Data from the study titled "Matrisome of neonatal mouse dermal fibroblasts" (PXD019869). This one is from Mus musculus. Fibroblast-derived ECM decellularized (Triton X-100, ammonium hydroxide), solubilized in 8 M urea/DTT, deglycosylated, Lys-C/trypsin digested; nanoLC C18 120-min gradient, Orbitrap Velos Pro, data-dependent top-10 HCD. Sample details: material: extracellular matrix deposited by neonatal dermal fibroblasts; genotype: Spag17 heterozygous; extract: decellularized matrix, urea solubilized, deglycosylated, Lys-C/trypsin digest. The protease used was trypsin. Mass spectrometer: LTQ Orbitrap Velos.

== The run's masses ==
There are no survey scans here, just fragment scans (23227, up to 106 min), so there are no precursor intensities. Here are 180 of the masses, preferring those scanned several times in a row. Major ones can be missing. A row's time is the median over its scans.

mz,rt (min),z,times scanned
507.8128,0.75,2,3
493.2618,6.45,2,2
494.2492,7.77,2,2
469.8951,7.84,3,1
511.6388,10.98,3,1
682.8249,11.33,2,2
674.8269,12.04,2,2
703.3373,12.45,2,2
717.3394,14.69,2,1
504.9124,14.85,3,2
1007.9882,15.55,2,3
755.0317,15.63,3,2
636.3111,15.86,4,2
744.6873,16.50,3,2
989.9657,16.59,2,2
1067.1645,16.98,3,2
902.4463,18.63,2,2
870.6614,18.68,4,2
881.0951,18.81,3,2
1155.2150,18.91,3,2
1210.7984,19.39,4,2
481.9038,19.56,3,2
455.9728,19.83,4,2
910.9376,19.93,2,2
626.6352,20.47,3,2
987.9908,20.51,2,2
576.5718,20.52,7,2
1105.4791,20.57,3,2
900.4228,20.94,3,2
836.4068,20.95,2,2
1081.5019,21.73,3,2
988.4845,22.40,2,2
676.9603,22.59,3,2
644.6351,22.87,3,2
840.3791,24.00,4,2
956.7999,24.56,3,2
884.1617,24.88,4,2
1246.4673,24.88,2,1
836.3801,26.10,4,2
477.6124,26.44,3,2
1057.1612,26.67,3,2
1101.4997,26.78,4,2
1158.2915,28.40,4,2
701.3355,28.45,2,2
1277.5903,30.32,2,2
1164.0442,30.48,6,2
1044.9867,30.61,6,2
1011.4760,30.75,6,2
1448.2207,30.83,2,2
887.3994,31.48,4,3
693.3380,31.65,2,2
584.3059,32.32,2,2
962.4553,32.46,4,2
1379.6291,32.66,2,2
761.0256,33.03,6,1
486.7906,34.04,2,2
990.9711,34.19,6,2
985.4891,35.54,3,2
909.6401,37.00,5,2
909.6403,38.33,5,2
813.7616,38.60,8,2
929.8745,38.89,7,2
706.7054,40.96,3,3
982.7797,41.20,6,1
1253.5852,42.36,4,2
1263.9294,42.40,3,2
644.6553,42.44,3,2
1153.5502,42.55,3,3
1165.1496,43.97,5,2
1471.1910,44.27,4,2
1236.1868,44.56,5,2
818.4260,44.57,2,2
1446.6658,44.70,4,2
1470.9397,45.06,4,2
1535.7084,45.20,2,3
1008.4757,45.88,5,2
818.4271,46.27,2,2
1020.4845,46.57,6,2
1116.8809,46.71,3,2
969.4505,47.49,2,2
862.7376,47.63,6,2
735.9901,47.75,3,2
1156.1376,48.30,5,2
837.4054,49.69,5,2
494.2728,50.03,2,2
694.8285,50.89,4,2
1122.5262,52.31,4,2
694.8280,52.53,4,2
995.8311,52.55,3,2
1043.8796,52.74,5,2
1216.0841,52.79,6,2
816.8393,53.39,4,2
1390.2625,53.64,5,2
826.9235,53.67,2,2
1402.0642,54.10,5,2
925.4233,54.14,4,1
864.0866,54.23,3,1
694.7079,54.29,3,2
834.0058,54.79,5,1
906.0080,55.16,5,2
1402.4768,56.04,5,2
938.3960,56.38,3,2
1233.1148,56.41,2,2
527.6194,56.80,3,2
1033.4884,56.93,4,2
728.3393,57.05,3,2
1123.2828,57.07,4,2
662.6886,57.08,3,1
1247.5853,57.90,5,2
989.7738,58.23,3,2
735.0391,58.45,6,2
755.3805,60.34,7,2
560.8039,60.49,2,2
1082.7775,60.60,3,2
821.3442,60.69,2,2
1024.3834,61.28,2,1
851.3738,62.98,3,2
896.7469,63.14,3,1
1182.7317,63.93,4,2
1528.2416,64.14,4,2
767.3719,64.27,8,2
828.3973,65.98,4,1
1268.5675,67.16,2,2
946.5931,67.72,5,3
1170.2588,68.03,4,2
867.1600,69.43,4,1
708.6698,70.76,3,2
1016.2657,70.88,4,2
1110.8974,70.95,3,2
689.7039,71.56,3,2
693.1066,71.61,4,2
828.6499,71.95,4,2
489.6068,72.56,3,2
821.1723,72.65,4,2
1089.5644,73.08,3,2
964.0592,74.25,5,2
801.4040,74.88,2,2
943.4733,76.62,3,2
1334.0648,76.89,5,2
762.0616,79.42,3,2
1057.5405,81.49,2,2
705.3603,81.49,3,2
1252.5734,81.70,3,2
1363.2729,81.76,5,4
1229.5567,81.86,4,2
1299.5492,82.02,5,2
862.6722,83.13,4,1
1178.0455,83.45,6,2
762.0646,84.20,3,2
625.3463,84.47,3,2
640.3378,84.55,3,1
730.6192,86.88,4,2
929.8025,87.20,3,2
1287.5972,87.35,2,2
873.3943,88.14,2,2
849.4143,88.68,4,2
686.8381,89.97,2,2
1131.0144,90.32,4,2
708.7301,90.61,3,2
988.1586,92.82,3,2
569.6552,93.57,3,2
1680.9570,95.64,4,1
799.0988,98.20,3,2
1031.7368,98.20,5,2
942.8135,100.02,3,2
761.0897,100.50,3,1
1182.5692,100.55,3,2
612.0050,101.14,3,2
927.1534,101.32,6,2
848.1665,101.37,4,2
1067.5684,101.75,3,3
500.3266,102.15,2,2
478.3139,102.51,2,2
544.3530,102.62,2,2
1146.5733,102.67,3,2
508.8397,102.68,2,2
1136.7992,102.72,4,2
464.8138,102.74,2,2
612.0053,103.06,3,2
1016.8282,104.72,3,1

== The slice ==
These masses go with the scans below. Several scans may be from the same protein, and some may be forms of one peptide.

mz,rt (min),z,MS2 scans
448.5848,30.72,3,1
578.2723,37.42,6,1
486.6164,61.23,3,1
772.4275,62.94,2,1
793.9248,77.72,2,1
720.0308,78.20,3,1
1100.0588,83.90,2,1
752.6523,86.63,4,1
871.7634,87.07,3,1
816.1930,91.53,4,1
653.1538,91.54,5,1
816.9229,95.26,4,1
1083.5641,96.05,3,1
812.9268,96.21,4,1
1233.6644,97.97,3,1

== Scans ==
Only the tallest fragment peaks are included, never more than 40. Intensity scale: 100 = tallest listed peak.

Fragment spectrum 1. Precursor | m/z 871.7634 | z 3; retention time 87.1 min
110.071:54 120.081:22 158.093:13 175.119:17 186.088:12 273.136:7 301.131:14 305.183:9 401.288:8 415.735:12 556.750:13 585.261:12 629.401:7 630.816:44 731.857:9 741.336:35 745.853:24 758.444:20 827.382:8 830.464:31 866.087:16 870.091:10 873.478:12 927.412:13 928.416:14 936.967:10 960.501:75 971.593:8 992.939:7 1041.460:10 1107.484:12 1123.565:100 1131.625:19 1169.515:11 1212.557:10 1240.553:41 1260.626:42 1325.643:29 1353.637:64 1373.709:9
Sequence: C(+39.99)DRNLVWNAGALHYSDEVEIIR [0.70]; or another sequence or form [0.30]
Protein: Collagen alpha-1(VI) chain (Col6a1, Q04857), if the peptide is right
Assigned peaks:
110.071 54 immonium H
120.081 22 unknown
158.093 13 y1-NH3
175.119 17 y1
186.088 12 internal NA
273.136 7 internal WN-CO
301.131 14 internal WN
305.183 9 unknown
401.288 8 y3
415.735 12 unknown
556.750 13 b9++
585.261 12 b10++
629.401 7 y5
630.816 44 y10++
731.857 9 unknown
741.336 35 b6
745.853 24 b13++
758.444 20 y6
827.382 8 b14++
830.464 31 unknown
866.087 16 prec-NH3+++
870.091 10 unknown
873.478 12 y7
927.412 13 b7
928.416 14 b16++
936.967 10 y16++
960.501 75 y8
971.593 8 unknown
992.939 7 b17++
1041.460 10 b8
1107.484 12 unknown
1123.565 100 y9
1131.625 19 unknown
1169.515 11 b10
1212.557 10 a11
1240.553 41 b11
1260.626 42 y10
1325.643 29 a12
1353.637 64 b12
1373.709 9 y11

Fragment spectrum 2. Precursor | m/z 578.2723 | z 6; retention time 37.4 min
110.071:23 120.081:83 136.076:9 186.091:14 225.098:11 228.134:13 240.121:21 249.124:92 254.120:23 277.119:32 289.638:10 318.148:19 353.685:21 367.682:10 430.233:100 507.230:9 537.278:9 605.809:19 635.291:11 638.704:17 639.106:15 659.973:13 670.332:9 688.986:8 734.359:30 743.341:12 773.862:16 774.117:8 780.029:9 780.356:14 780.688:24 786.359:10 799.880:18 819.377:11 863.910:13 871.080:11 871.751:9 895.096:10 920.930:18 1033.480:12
Sequence: FEPGQSHAGVVQYSHNQMQEHVDMRSPNVR [0.90]
Protein: Collagen alpha-1(VI) chain (Col6a1, Q04857)
Assigned peaks:
110.071 23 immonium H
120.081 83 immonium F
136.076 9 immonium Y
186.091 14 unknown
225.098 11 internal SH
228.134 13 internal VQ
240.121 21 unknown
249.124 92 a2
254.120 23 unknown
277.119 32 b2
289.638 10 unknown
318.148 19 unknown
353.685 21 unknown
367.682 10 unknown
430.233 100 y7++
507.230 9 internal PGQSH
537.278 9 y9++
605.809 19 y10++
635.291 11 unknown
638.704 17 unknown
639.106 15 unknown
659.973 13 y16+++
670.332 9 y11++
688.986 8 y17+++
734.359 30 y12++
743.341 12 y18+++
773.862 16 unknown
774.117 8 unknown
780.029 9 unknown
780.356 14 unknown
780.688 24 unknown
786.359 10 unknown
799.880 18 y13++
819.377 11 unknown
863.910 13 y14++
871.080 11 y22+++
871.751 9 unknown
895.096 10 unknown
920.930 18 y15++
1033.480 12 unknown

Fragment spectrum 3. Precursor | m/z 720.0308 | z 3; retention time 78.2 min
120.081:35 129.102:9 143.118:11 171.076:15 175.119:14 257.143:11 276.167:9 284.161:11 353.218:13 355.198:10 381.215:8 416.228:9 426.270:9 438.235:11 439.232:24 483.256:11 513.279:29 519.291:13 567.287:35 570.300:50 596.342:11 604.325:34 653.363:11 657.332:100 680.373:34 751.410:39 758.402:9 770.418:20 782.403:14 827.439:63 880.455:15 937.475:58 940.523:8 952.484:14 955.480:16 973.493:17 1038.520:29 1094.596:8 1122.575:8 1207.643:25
Sequence: KLQWMAGGTFTGEALQYTR [0.99]
Protein: Collagen alpha-1(VI) chain (Col6a1, Q04857)
Assigned peaks:
120.081 35 immonium F
129.102 9 unknown
143.118 11 unknown
171.076 15 unknown
175.119 14 y1
257.143 11 unknown
276.167 9 y2
284.161 11 unknown
353.218 13 b3-NH3
355.198 10 unknown
381.215 8 unknown
416.228 9 unknown
426.270 9 unknown
438.235 11 unknown
439.232 24 y3
483.256 11 unknown
513.279 29 unknown
519.291 13 unknown
567.287 35 y4
570.300 50 unknown
596.342 11 unknown
604.325 34 unknown
653.363 11 unknown
657.332 100 unknown
680.373 34 y5
751.410 39 y6
758.402 9 b6
770.418 20 unknown
782.403 14 unknown
827.439 63 unknown
880.455 15 y7
937.475 58 y8
940.523 8 unknown
952.484 14 unknown
955.480 16 b9-H2O
973.493 17 b9
1038.520 29 y9
1094.596 8 unknown
1122.575 8 unknown
1207.643 25 unknown

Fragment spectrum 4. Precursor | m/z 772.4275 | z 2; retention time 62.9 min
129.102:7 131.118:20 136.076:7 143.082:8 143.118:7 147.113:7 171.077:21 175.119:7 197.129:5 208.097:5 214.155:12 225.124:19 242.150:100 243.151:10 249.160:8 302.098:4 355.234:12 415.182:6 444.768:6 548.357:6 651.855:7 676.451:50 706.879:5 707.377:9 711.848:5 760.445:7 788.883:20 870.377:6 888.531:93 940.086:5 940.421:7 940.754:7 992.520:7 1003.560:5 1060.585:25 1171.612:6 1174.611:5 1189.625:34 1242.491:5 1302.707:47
Sequence: IQIEGDPDFRLIK [0.99]
Protein: Periostin (Postn, Q62009)
Assigned peaks:
129.102 7 y1-H2O
131.118 20 unknown
136.076 7 unknown
143.082 8 unknown
143.118 7 unknown
147.113 7 y1
171.077 21 unknown
175.119 7 unknown
197.129 5 unknown
208.097 5 unknown
214.155 12 a2
225.124 19 b2-NH3
242.150 100 b2
243.151 10 unknown
249.160 8 unknown
302.098 4 internal EGD
355.234 12 b3
415.182 6 internal IEGD
444.768 6 y7++
548.357 6 unknown
651.855 7 y11++
676.451 50 y5
706.879 5 y12-H2O++
707.377 9 y12-NH3++
711.848 5 unknown
760.445 7 unknown
788.883 20 unknown
870.377 6 unknown
888.531 93 y7
940.086 5 unknown
940.421 7 unknown
940.754 7 unknown
992.520 7 unknown
1003.560 5 y8
1060.585 25 y9
1171.612 6 y10-H2O
1174.611 5 unknown
1189.625 34 y10
1242.491 5 unknown
1302.707 47 y11

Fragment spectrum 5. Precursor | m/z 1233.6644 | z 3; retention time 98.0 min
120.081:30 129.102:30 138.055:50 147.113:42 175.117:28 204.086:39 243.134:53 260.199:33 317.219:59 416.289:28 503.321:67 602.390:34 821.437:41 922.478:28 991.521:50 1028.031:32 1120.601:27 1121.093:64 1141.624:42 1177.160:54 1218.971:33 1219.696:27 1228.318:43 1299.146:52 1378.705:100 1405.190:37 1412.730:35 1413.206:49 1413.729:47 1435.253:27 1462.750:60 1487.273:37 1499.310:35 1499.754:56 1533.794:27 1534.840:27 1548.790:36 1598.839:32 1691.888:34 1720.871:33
Sequence: IALVITDGRSDTQRDTTPLSVLC(+57.02)GADIQ(+0.98)VVSVGIK [0.85]; or another sequence or form [0.15]
Protein: Collagen alpha-1(VI) chain (Col6a1, Q04857)
Assigned peaks:
120.081 30 unknown
129.102 30 y1-H2O
138.055 50 unknown
147.113 42 y1
175.117 28 unknown
204.086 39 unknown
243.134 53 internal IQ(+0.98)
260.199 33 y2
317.219 59 y3
416.289 28 y4
503.321 67 y5
602.390 34 y6
821.437 41 b15++
922.478 28 b17++
991.521 50 unknown
1028.031 32 unknown
1120.601 27 b21++
1121.093 64 b21++ isotope
1141.624 42 b11
1177.160 54 b22++
1218.971 33 unknown
1219.696 27 unknown
1228.318 43 unknown
1299.146 52 unknown
1378.705 100 b26++
1405.190 37 unknown
1412.730 35 unknown
1413.206 49 unknown
1413.729 47 unknown
1435.253 27 b27++
1462.750 60 unknown
1487.273 37 y28++
1499.310 35 unknown
1499.754 56 b28++
1533.794 27 unknown
1534.840 27 unknown
1548.790 36 unknown
1598.839 32 b30++
1691.888 34 b32++
1720.871 33 unknown

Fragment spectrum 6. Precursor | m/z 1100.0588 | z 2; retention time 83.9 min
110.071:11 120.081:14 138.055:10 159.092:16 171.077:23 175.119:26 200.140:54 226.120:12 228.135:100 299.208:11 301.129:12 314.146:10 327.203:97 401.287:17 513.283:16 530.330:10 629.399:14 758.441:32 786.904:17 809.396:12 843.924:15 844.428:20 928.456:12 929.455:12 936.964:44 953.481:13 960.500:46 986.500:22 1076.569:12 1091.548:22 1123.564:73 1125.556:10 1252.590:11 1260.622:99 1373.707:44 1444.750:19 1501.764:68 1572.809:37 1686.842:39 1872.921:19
Sequence: NLVWNAGALHYSDEVEIIR [0.99]
Protein: Collagen alpha-1(VI) chain (Col6a1, Q04857)
Assigned peaks:
110.071 11 immonium H
120.081 14 unknown
138.055 10 unknown
159.092 16 immonium W
171.077 23 unknown
175.119 26 y1
200.140 54 a2
226.120 12 unknown
228.135 100 b2
299.208 11 a3
301.129 12 internal WN
314.146 10 internal NAGA
327.203 97 b3
401.287 17 y3
513.283 16 b4
530.330 10 y4
629.399 14 y5
758.441 32 y6
786.904 17 y14++
809.396 12 b8-NH3
843.924 15 y15++
844.428 20 y15++ isotope
928.456 12 y16-NH3++
929.455 12 unknown
936.964 44 y16++
953.481 13 unknown
960.500 46 y8
986.500 22 y17++
1076.569 12 b10
1091.548 22 prec-NH3++
1123.564 73 y9
1125.556 10 unknown
1252.590 11 unknown
1260.622 99 y10
1373.707 44 y11
1444.750 19 y12
1501.764 68 y13
1572.809 37 y14
1686.842 39 y15
1872.921 19 y16

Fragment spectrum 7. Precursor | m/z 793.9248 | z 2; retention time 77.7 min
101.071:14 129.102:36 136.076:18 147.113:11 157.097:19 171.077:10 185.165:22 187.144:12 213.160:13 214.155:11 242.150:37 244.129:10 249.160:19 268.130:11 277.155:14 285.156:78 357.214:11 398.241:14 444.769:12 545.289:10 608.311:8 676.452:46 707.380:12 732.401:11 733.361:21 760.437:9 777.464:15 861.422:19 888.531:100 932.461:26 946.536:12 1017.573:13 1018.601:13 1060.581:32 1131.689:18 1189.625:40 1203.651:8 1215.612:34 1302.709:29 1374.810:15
Against scan 4, this peptide measures about 42.99 Da heavier. The peaks in common include that scan's y1, y5, y7, y7++, y9, y10 and y11.
Sequence: (+43.01)-IQIEGDPDFRLIK [0.85]; or another sequence or form [0.15]
Protein: Periostin (Postn, Q62009)
Assigned peaks:
101.071 14 immonium Q
129.102 36 a1
136.076 18 unknown
147.113 11 y1
157.097 19 b1
171.077 10 unknown
185.165 22 unknown
187.144 12 unknown
213.160 13 unknown
214.155 11 internal QI-CO
242.150 37 internal QI
244.129 10 unknown
249.160 19 unknown
268.130 11 b2-NH3
277.155 14 unknown
285.156 78 b2
357.214 11 unknown
398.241 14 b3
444.769 12 y7++
545.289 10 unknown
608.311 8 unknown
676.452 46 y5
707.380 12 y12-NH3++
732.401 11 unknown
733.361 21 unknown
760.437 9 unknown
777.464 15 unknown
861.422 19 unknown
888.531 100 y7
932.461 26 unknown
946.536 12 unknown
1017.573 13 unknown
1018.601 13 unknown
1060.581 32 y9
1131.689 18 unknown
1189.625 40 y10
1203.651 8 unknown
1215.612 34 unknown
1302.709 29 y11
1374.810 15 unknown

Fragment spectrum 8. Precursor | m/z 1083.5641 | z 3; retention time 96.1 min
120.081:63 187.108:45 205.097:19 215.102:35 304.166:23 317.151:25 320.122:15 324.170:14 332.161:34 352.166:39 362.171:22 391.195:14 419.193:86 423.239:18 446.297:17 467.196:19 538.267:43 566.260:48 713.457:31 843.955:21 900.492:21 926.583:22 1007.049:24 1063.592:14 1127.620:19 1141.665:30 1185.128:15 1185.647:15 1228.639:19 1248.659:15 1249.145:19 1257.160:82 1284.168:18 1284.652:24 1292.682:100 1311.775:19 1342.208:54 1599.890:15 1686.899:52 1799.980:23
Sequence: DVFGFVAGSDQLNVISC(+57.02)QGLSQGRPGISLVK [0.99]
Protein: Collagen alpha-1(VI) chain (Col6a1, Q04857)
Assigned peaks:
120.081 63 immonium F
187.108 45 a2
205.097 19 internal FG
215.102 35 b2
304.166 23 internal VFG
317.151 25 unknown
320.122 15 unknown
324.170 14 unknown
332.161 34 unknown
352.166 39 internal FGF
362.171 22 b3
391.195 14 a4
419.193 86 b4
423.239 18 unknown
446.297 17 y4
467.196 19 unknown
538.267 43 a5
566.260 48 b5
713.457 31 y7
843.955 21 y16++
900.492 21 y17++
926.583 22 y9
1007.049 24 y19++
1063.592 14 y20++
1127.620 19 y21++
1141.665 30 y11
1185.128 15 y22++
1185.647 15 unknown
1228.639 19 y23++
1248.659 15 y24-NH3++
1249.145 19 unknown
1257.160 82 y24++
1284.168 18 y25-NH3++
1284.652 24 unknown
1292.682 100 y25++
1311.775 19 y13
1342.208 54 y26++
1599.890 15 unknown
1686.899 52 y16
1799.980 23 y17

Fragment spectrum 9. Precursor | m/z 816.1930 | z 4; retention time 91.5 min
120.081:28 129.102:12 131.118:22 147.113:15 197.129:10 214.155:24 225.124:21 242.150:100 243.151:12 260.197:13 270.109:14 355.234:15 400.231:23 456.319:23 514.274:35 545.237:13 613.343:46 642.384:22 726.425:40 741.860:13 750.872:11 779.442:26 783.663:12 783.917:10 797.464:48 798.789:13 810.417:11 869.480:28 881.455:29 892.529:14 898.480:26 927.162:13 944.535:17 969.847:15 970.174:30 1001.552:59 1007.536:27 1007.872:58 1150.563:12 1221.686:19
Against scan 4, the neutral mass is about 1717.90 Da heavier. The peaks in common include that scan's b2, b3 and y1.
Sequence: IQIEGDPDFRLIKEGETVTEVIHGEPVIK [0.90]
Protein: Periostin (Postn, Q62009)
Assigned peaks:
120.081 28 immonium F
129.102 12 y1-H2O
131.118 22 unknown
147.113 15 y1
197.129 10 internal PV
214.155 24 a2
225.124 21 b2-NH3
242.150 100 b2
243.151 12 unknown
260.197 13 y2
270.109 14 internal GDP
355.234 15 b3
400.231 23 unknown
456.319 23 y4
514.274 35 unknown
545.237 13 unknown
613.343 46 unknown
642.384 22 y6
726.425 40 unknown
741.860 13 unknown
750.872 11 unknown
779.442 26 y7
783.663 12 unknown
783.917 10 unknown
797.464 48 unknown
798.789 13 y21+++
810.417 11 unknown
869.480 28 y23+++
881.455 29 unknown
892.529 14 y8
898.480 26 unknown
927.162 13 unknown
944.535 17 unknown
969.847 15 y26+++
970.174 30 y26+++ isotope
1001.552 59 unknown
1007.536 27 y27+++
1007.872 58 y27+++ isotope
1150.563 12 unknown
1221.686 19 y11

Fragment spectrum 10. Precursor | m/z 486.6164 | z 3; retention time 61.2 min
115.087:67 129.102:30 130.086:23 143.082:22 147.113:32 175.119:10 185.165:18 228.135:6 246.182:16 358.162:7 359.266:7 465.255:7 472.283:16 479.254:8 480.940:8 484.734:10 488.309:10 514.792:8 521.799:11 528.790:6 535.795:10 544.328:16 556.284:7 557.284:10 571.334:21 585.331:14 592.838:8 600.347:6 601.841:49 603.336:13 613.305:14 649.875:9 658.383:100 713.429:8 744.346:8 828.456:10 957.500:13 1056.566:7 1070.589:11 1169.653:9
Sequence: (+43.01)-VIDRLSKDELVK [0.85]; or another sequence or form [0.15]
Protein: Collagen alpha-1(VI) chain (Col6a1, Q04857)
Assigned peaks:
115.087 67 a1
129.102 30 y1-H2O
130.086 23 y1-NH3
143.082 22 b1
147.113 32 y1
175.119 10 unknown
185.165 18 unknown
228.135 6 unknown
246.182 16 y2
358.162 7 internal DEL
359.266 7 y3
465.255 7 unknown
472.283 16 unknown
479.254 8 unknown
480.940 8 prec-NH3+++
484.734 10 unknown
488.309 10 y4
514.792 8 unknown
521.799 11 unknown
528.790 6 unknown
535.795 10 unknown
544.328 16 y9++
556.284 7 unknown
557.284 10 unknown
571.334 21 unknown
585.331 14 unknown
592.838 8 y10-H2O++
600.347 6 unknown
601.841 49 y10++
603.336 13 y5
613.305 14 unknown
649.875 9 y11-NH3++
658.383 100 y11++
713.429 8 unknown
744.346 8 unknown
828.456 10 unknown
957.500 13 unknown
1056.566 7 unknown
1070.589 11 unknown
1169.653 9 unknown

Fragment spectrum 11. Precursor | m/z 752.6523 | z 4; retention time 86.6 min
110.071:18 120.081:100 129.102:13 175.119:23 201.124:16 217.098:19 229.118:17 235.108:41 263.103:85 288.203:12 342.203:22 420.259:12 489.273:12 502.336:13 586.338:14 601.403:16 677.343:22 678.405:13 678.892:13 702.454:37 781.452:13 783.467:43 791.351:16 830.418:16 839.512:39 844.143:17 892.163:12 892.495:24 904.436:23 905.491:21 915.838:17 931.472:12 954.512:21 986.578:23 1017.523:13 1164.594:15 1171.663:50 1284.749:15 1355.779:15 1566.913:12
Sequence: FDAGSGMATIRHPTPLALGQFHTVTLLR [0.99]
Protein: Basement membrane-specific heparan sulfate proteoglycan core protein (Hspg2, Q05793)
Assigned peaks:
110.071 18 immonium H
120.081 100 immonium F
129.102 13 unknown
175.119 23 y1
201.124 16 internal TV
217.098 19 unknown
229.118 17 unknown
235.108 41 a2
263.103 85 b2
288.203 12 y2
342.203 22 unknown
420.259 12 y7++
489.273 12 unknown
502.336 13 y4
586.338 14 y10++
601.403 16 y5
677.343 22 unknown
678.405 13 unknown
678.892 13 unknown
702.454 37 y6
781.452 13 y21+++
783.467 43 y14++
791.351 16 unknown
830.418 16 unknown
839.512 39 y7
844.143 17 y23+++
892.163 12 y25+++
892.495 24 y25+++ isotope
904.436 23 unknown
905.491 21 unknown
915.838 17 y26+++
931.472 12 unknown
954.512 21 unknown
986.578 23 y8
1017.523 13 unknown
1164.594 15 unknown
1171.663 50 y10
1284.749 15 y11
1355.779 15 y12
1566.913 12 unknown
Likely also present: DIIFLLDGSDNVGK (2+), giving 229.118 b2; 342.203 b3; 489.273 b4; 791.351 y8; 904.436 y9; 1017.523 y10; 1164.594 y11

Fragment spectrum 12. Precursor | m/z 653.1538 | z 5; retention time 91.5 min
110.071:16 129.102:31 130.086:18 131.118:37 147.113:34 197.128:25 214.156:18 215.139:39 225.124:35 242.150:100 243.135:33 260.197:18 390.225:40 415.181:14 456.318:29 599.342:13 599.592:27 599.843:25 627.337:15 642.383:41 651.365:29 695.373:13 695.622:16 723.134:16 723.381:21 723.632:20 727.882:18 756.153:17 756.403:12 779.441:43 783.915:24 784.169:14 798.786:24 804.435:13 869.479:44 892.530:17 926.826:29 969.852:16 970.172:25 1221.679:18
The same neutral mass as scan 9, at another charge and at about the same time. The peaks in common include that scan's y4, y6, y7, y8, y11, y21+++, y23+++ and y26+++.
Sequence: IQIEGDPDFRLIKEGETVTEVIHGEPVIK [0.90]
Protein: Periostin (Postn, Q62009)
Assigned peaks:
110.071 16 immonium H
129.102 31 y1-H2O
130.086 18 y1-NH3
131.118 37 unknown
147.113 34 y1
197.128 25 internal PV
214.156 18 a2
215.139 39 internal IE-CO
225.124 35 b2-NH3
242.150 100 b2
243.135 33 internal IE
260.197 18 y2
390.225 40 y7++
415.181 14 internal IEGD
456.318 29 y4
599.342 13 unknown
599.592 27 unknown
599.843 25 unknown
627.337 15 unknown
642.383 41 y6
651.365 29 unknown
695.373 13 unknown
695.622 16 unknown
723.134 16 unknown
723.381 21 unknown
723.632 20 unknown
727.882 18 unknown
756.153 17 unknown
756.403 12 unknown
779.441 43 y7
783.915 24 unknown
784.169 14 unknown
798.786 24 y21+++
804.435 13 y15++
869.479 44 y23+++
892.530 17 y8
926.826 29 y25+++
969.852 16 y26+++
970.172 25 unknown
1221.679 18 y11

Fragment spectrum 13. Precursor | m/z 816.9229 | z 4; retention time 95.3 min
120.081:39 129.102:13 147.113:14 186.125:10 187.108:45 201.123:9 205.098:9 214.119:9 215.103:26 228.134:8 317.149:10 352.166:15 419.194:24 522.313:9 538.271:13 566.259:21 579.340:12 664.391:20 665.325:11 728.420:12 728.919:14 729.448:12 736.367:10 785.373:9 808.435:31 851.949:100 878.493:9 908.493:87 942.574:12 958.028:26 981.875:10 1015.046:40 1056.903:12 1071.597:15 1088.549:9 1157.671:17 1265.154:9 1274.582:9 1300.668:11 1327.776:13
Compared with scan 8, this peptide measures about 15.99 Da heavier. The peaks in common include that scan's b2, b4 and b5. Moved by the same mass, divided by the ion's charge: scan 8's y7 to 729.448, y9 to 942.574, y11 to 1157.671, y13 to 1327.776, y16++ to 851.949.
Sequence: DVFGFVAGSDQLNVISC(+57.02)QGLSQGRP(+15.99)GISLVK [0.65]; or another sequence or form [0.35]
Protein: Collagen alpha-1(VI) chain (Col6a1, Q04857), if the peptide is right
Assigned peaks:
120.081 39 immonium F
129.102 13 y1-H2O
147.113 14 y1
186.125 10 internal NV-CO
187.108 45 a2
201.123 9 internal IS
205.098 9 internal FG
214.119 9 internal NV
215.103 26 b2
228.134 8 internal LN
317.149 10 unknown
352.166 15 internal FGF
419.194 24 b4
522.313 9 unknown
538.271 13 a5
566.259 21 b5
579.340 12 y11++
664.391 20 y13++
665.325 11 b6
728.420 12 y14++
728.919 14 y14++ isotope
729.448 12 y7
736.367 10 b7
785.373 9 unknown
808.435 31 y15++
851.949 100 y16++
878.493 9 unknown
908.493 87 y17++
942.574 12 y9
958.028 26 y18++
981.875 10 unknown
1015.046 40 y19++
1056.903 12 unknown
1071.597 15 y20++
1088.549 9 unknown
1157.671 17 y11
1265.154 9 y24++
1274.582 9 unknown
1300.668 11 y25++
1327.776 13 y13

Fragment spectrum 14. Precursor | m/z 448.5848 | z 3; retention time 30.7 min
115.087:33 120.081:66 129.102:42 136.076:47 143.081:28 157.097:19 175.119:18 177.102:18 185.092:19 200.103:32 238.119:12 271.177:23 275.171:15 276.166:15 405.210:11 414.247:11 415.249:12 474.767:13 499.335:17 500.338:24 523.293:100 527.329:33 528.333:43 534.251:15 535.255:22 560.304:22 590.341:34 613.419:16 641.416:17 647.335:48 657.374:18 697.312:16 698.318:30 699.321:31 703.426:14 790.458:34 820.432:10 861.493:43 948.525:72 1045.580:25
Sequence: AAGVPSASITWRK [0.99]
Protein: Basement membrane-specific heparan sulfate proteoglycan core protein (Hspg2, Q05793)
Assigned peaks:
115.087 33 a2
120.081 66 unknown
129.102 42 y1-H2O
136.076 47 unknown
143.081 28 b2
157.097 19 unknown
175.119 18 unknown
177.102 18 unknown
185.092 19 unknown
200.103 32 b3
238.119 12 unknown
271.177 23 unknown
275.171 15 unknown
276.166 15 unknown
405.210 11 unknown
414.247 11 unknown
415.249 12 unknown
474.767 13 y8++
499.335 17 unknown
500.338 24 unknown
523.293 100 y9++
527.329 33 unknown
528.333 43 unknown
534.251 15 unknown
535.255 22 unknown
560.304 22 unknown
590.341 34 y4
613.419 16 unknown
641.416 17 unknown
647.335 48 unknown
657.374 18 unknown
697.312 16 unknown
698.318 30 unknown
699.321 31 unknown
703.426 14 y5
790.458 34 y6
820.432 10 unknown
861.493 43 y7
948.525 72 y8
1045.580 25 y9

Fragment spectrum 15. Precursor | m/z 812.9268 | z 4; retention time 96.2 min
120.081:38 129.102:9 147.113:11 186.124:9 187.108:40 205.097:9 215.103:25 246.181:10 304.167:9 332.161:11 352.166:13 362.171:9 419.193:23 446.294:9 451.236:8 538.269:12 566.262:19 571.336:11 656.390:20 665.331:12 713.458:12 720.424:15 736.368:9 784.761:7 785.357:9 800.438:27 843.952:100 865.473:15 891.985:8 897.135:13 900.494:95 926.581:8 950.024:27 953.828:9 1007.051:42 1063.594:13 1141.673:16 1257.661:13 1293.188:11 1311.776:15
The same neutral mass as scan 8, at another charge and at about the same time. The peaks in common include that scan's y7, y9, y11, y13, y16++, y17++, y19++ and y20++.
Sequence: DVFGFVAGSDQLNVISC(+57.02)QGLSQGRPGISLVK [0.99]
Protein: Collagen alpha-1(VI) chain (Col6a1, Q04857)
Assigned peaks:
120.081 38 immonium F
129.102 9 y1-H2O
147.113 11 y1
186.124 9 unknown
187.108 40 a2
205.097 9 internal FG
215.103 25 b2
246.181 10 y2
304.167 9 internal VFG
332.161 11 unknown
352.166 13 internal FGF
362.171 9 b3
419.193 23 b4
446.294 9 y4
451.236 8 internal VFGF
538.269 12 a5
566.262 19 b5
571.336 11 y11++
656.390 20 y13++
665.331 12 b6
713.458 12 y7
720.424 15 y14++
736.368 9 b7
784.761 7 unknown
785.357 9 unknown
800.438 27 y15++
843.952 100 y16++
865.473 15 unknown
891.985 8 y17-NH3++
897.135 13 unknown
900.494 95 y17++
926.581 8 y9
950.024 27 y18++
953.828 9 unknown
1007.051 42 y19++
1063.594 13 y20++
1141.673 16 y11
1257.661 13 unknown
1293.188 11 unknown
1311.776 15 y13

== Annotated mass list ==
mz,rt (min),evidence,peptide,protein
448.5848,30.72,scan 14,AAGVPSASITWRK,Hspg2
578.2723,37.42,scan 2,FEPGQSHAGVVQYSHNQMQEHVDMRSPNVR,Col6a1
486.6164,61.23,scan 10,(+43.01)-VIDRLSKDELVK,Col6a1
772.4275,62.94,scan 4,IQIEGDPDFRLIK,Postn
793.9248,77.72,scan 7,(+43.01)-IQIEGDPDFRLIK,Postn
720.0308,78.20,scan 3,KLQWMAGGTFTGEALQYTR,Col6a1
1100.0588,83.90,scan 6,NLVWNAGALHYSDEVEIIR,Col6a1
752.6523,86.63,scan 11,FDAGSGMATIRHPTPLALGQFHTVTLLR,Hspg2
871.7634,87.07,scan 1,C(+39.99)DRNLVWNAGALHYSDEVEIIR (uncertain),"Col6a1, if the peptide is right"
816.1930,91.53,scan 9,IQIEGDPDFRLIKEGETVTEVIHGEPVIK,Postn
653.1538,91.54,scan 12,IQIEGDPDFRLIKEGETVTEVIHGEPVIK,Postn
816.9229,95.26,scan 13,DVFGFVAGSDQLNVISC(+57.02)QGLSQGRP(+15.99)GISLVK (uncertain),"Col6a1, if the peptide is right"
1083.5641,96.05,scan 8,DVFGFVAGSDQLNVISC(+57.02)QGLSQGRPGISLVK,Col6a1
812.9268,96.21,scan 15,DVFGFVAGSDQLNVISC(+57.02)QGLSQGRPGISLVK,Col6a1
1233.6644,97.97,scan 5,IALVITDGRSDTQRDTTPLSVLC(+57.02)GADIQ(+0.98)VVSVGIK,Col6a1

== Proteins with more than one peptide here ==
- Scans 2, 3, 5, 6, 8, 10 and 15: 6 peptides of Collagen alpha-1(VI) chain (Col6a1, Q04857). These scans cover residues 82-100, 640-681, 692-710 and 722-787 of its 1025 residues. Scans 1 and 13 may belong here too.
- Scans 4, 7, 9 and 12: 2 peptides of Periostin (Postn, Q62009). These scans cover residues 705-733 of its 838 residues.
- Scans 11 and 14: 2 peptides of Basement membrane-specific heparan sulfate proteoglycan core protein (Hspg2, Q05793). These scans cover residues 1978-1990 and 3055-3082 of its 3707 residues.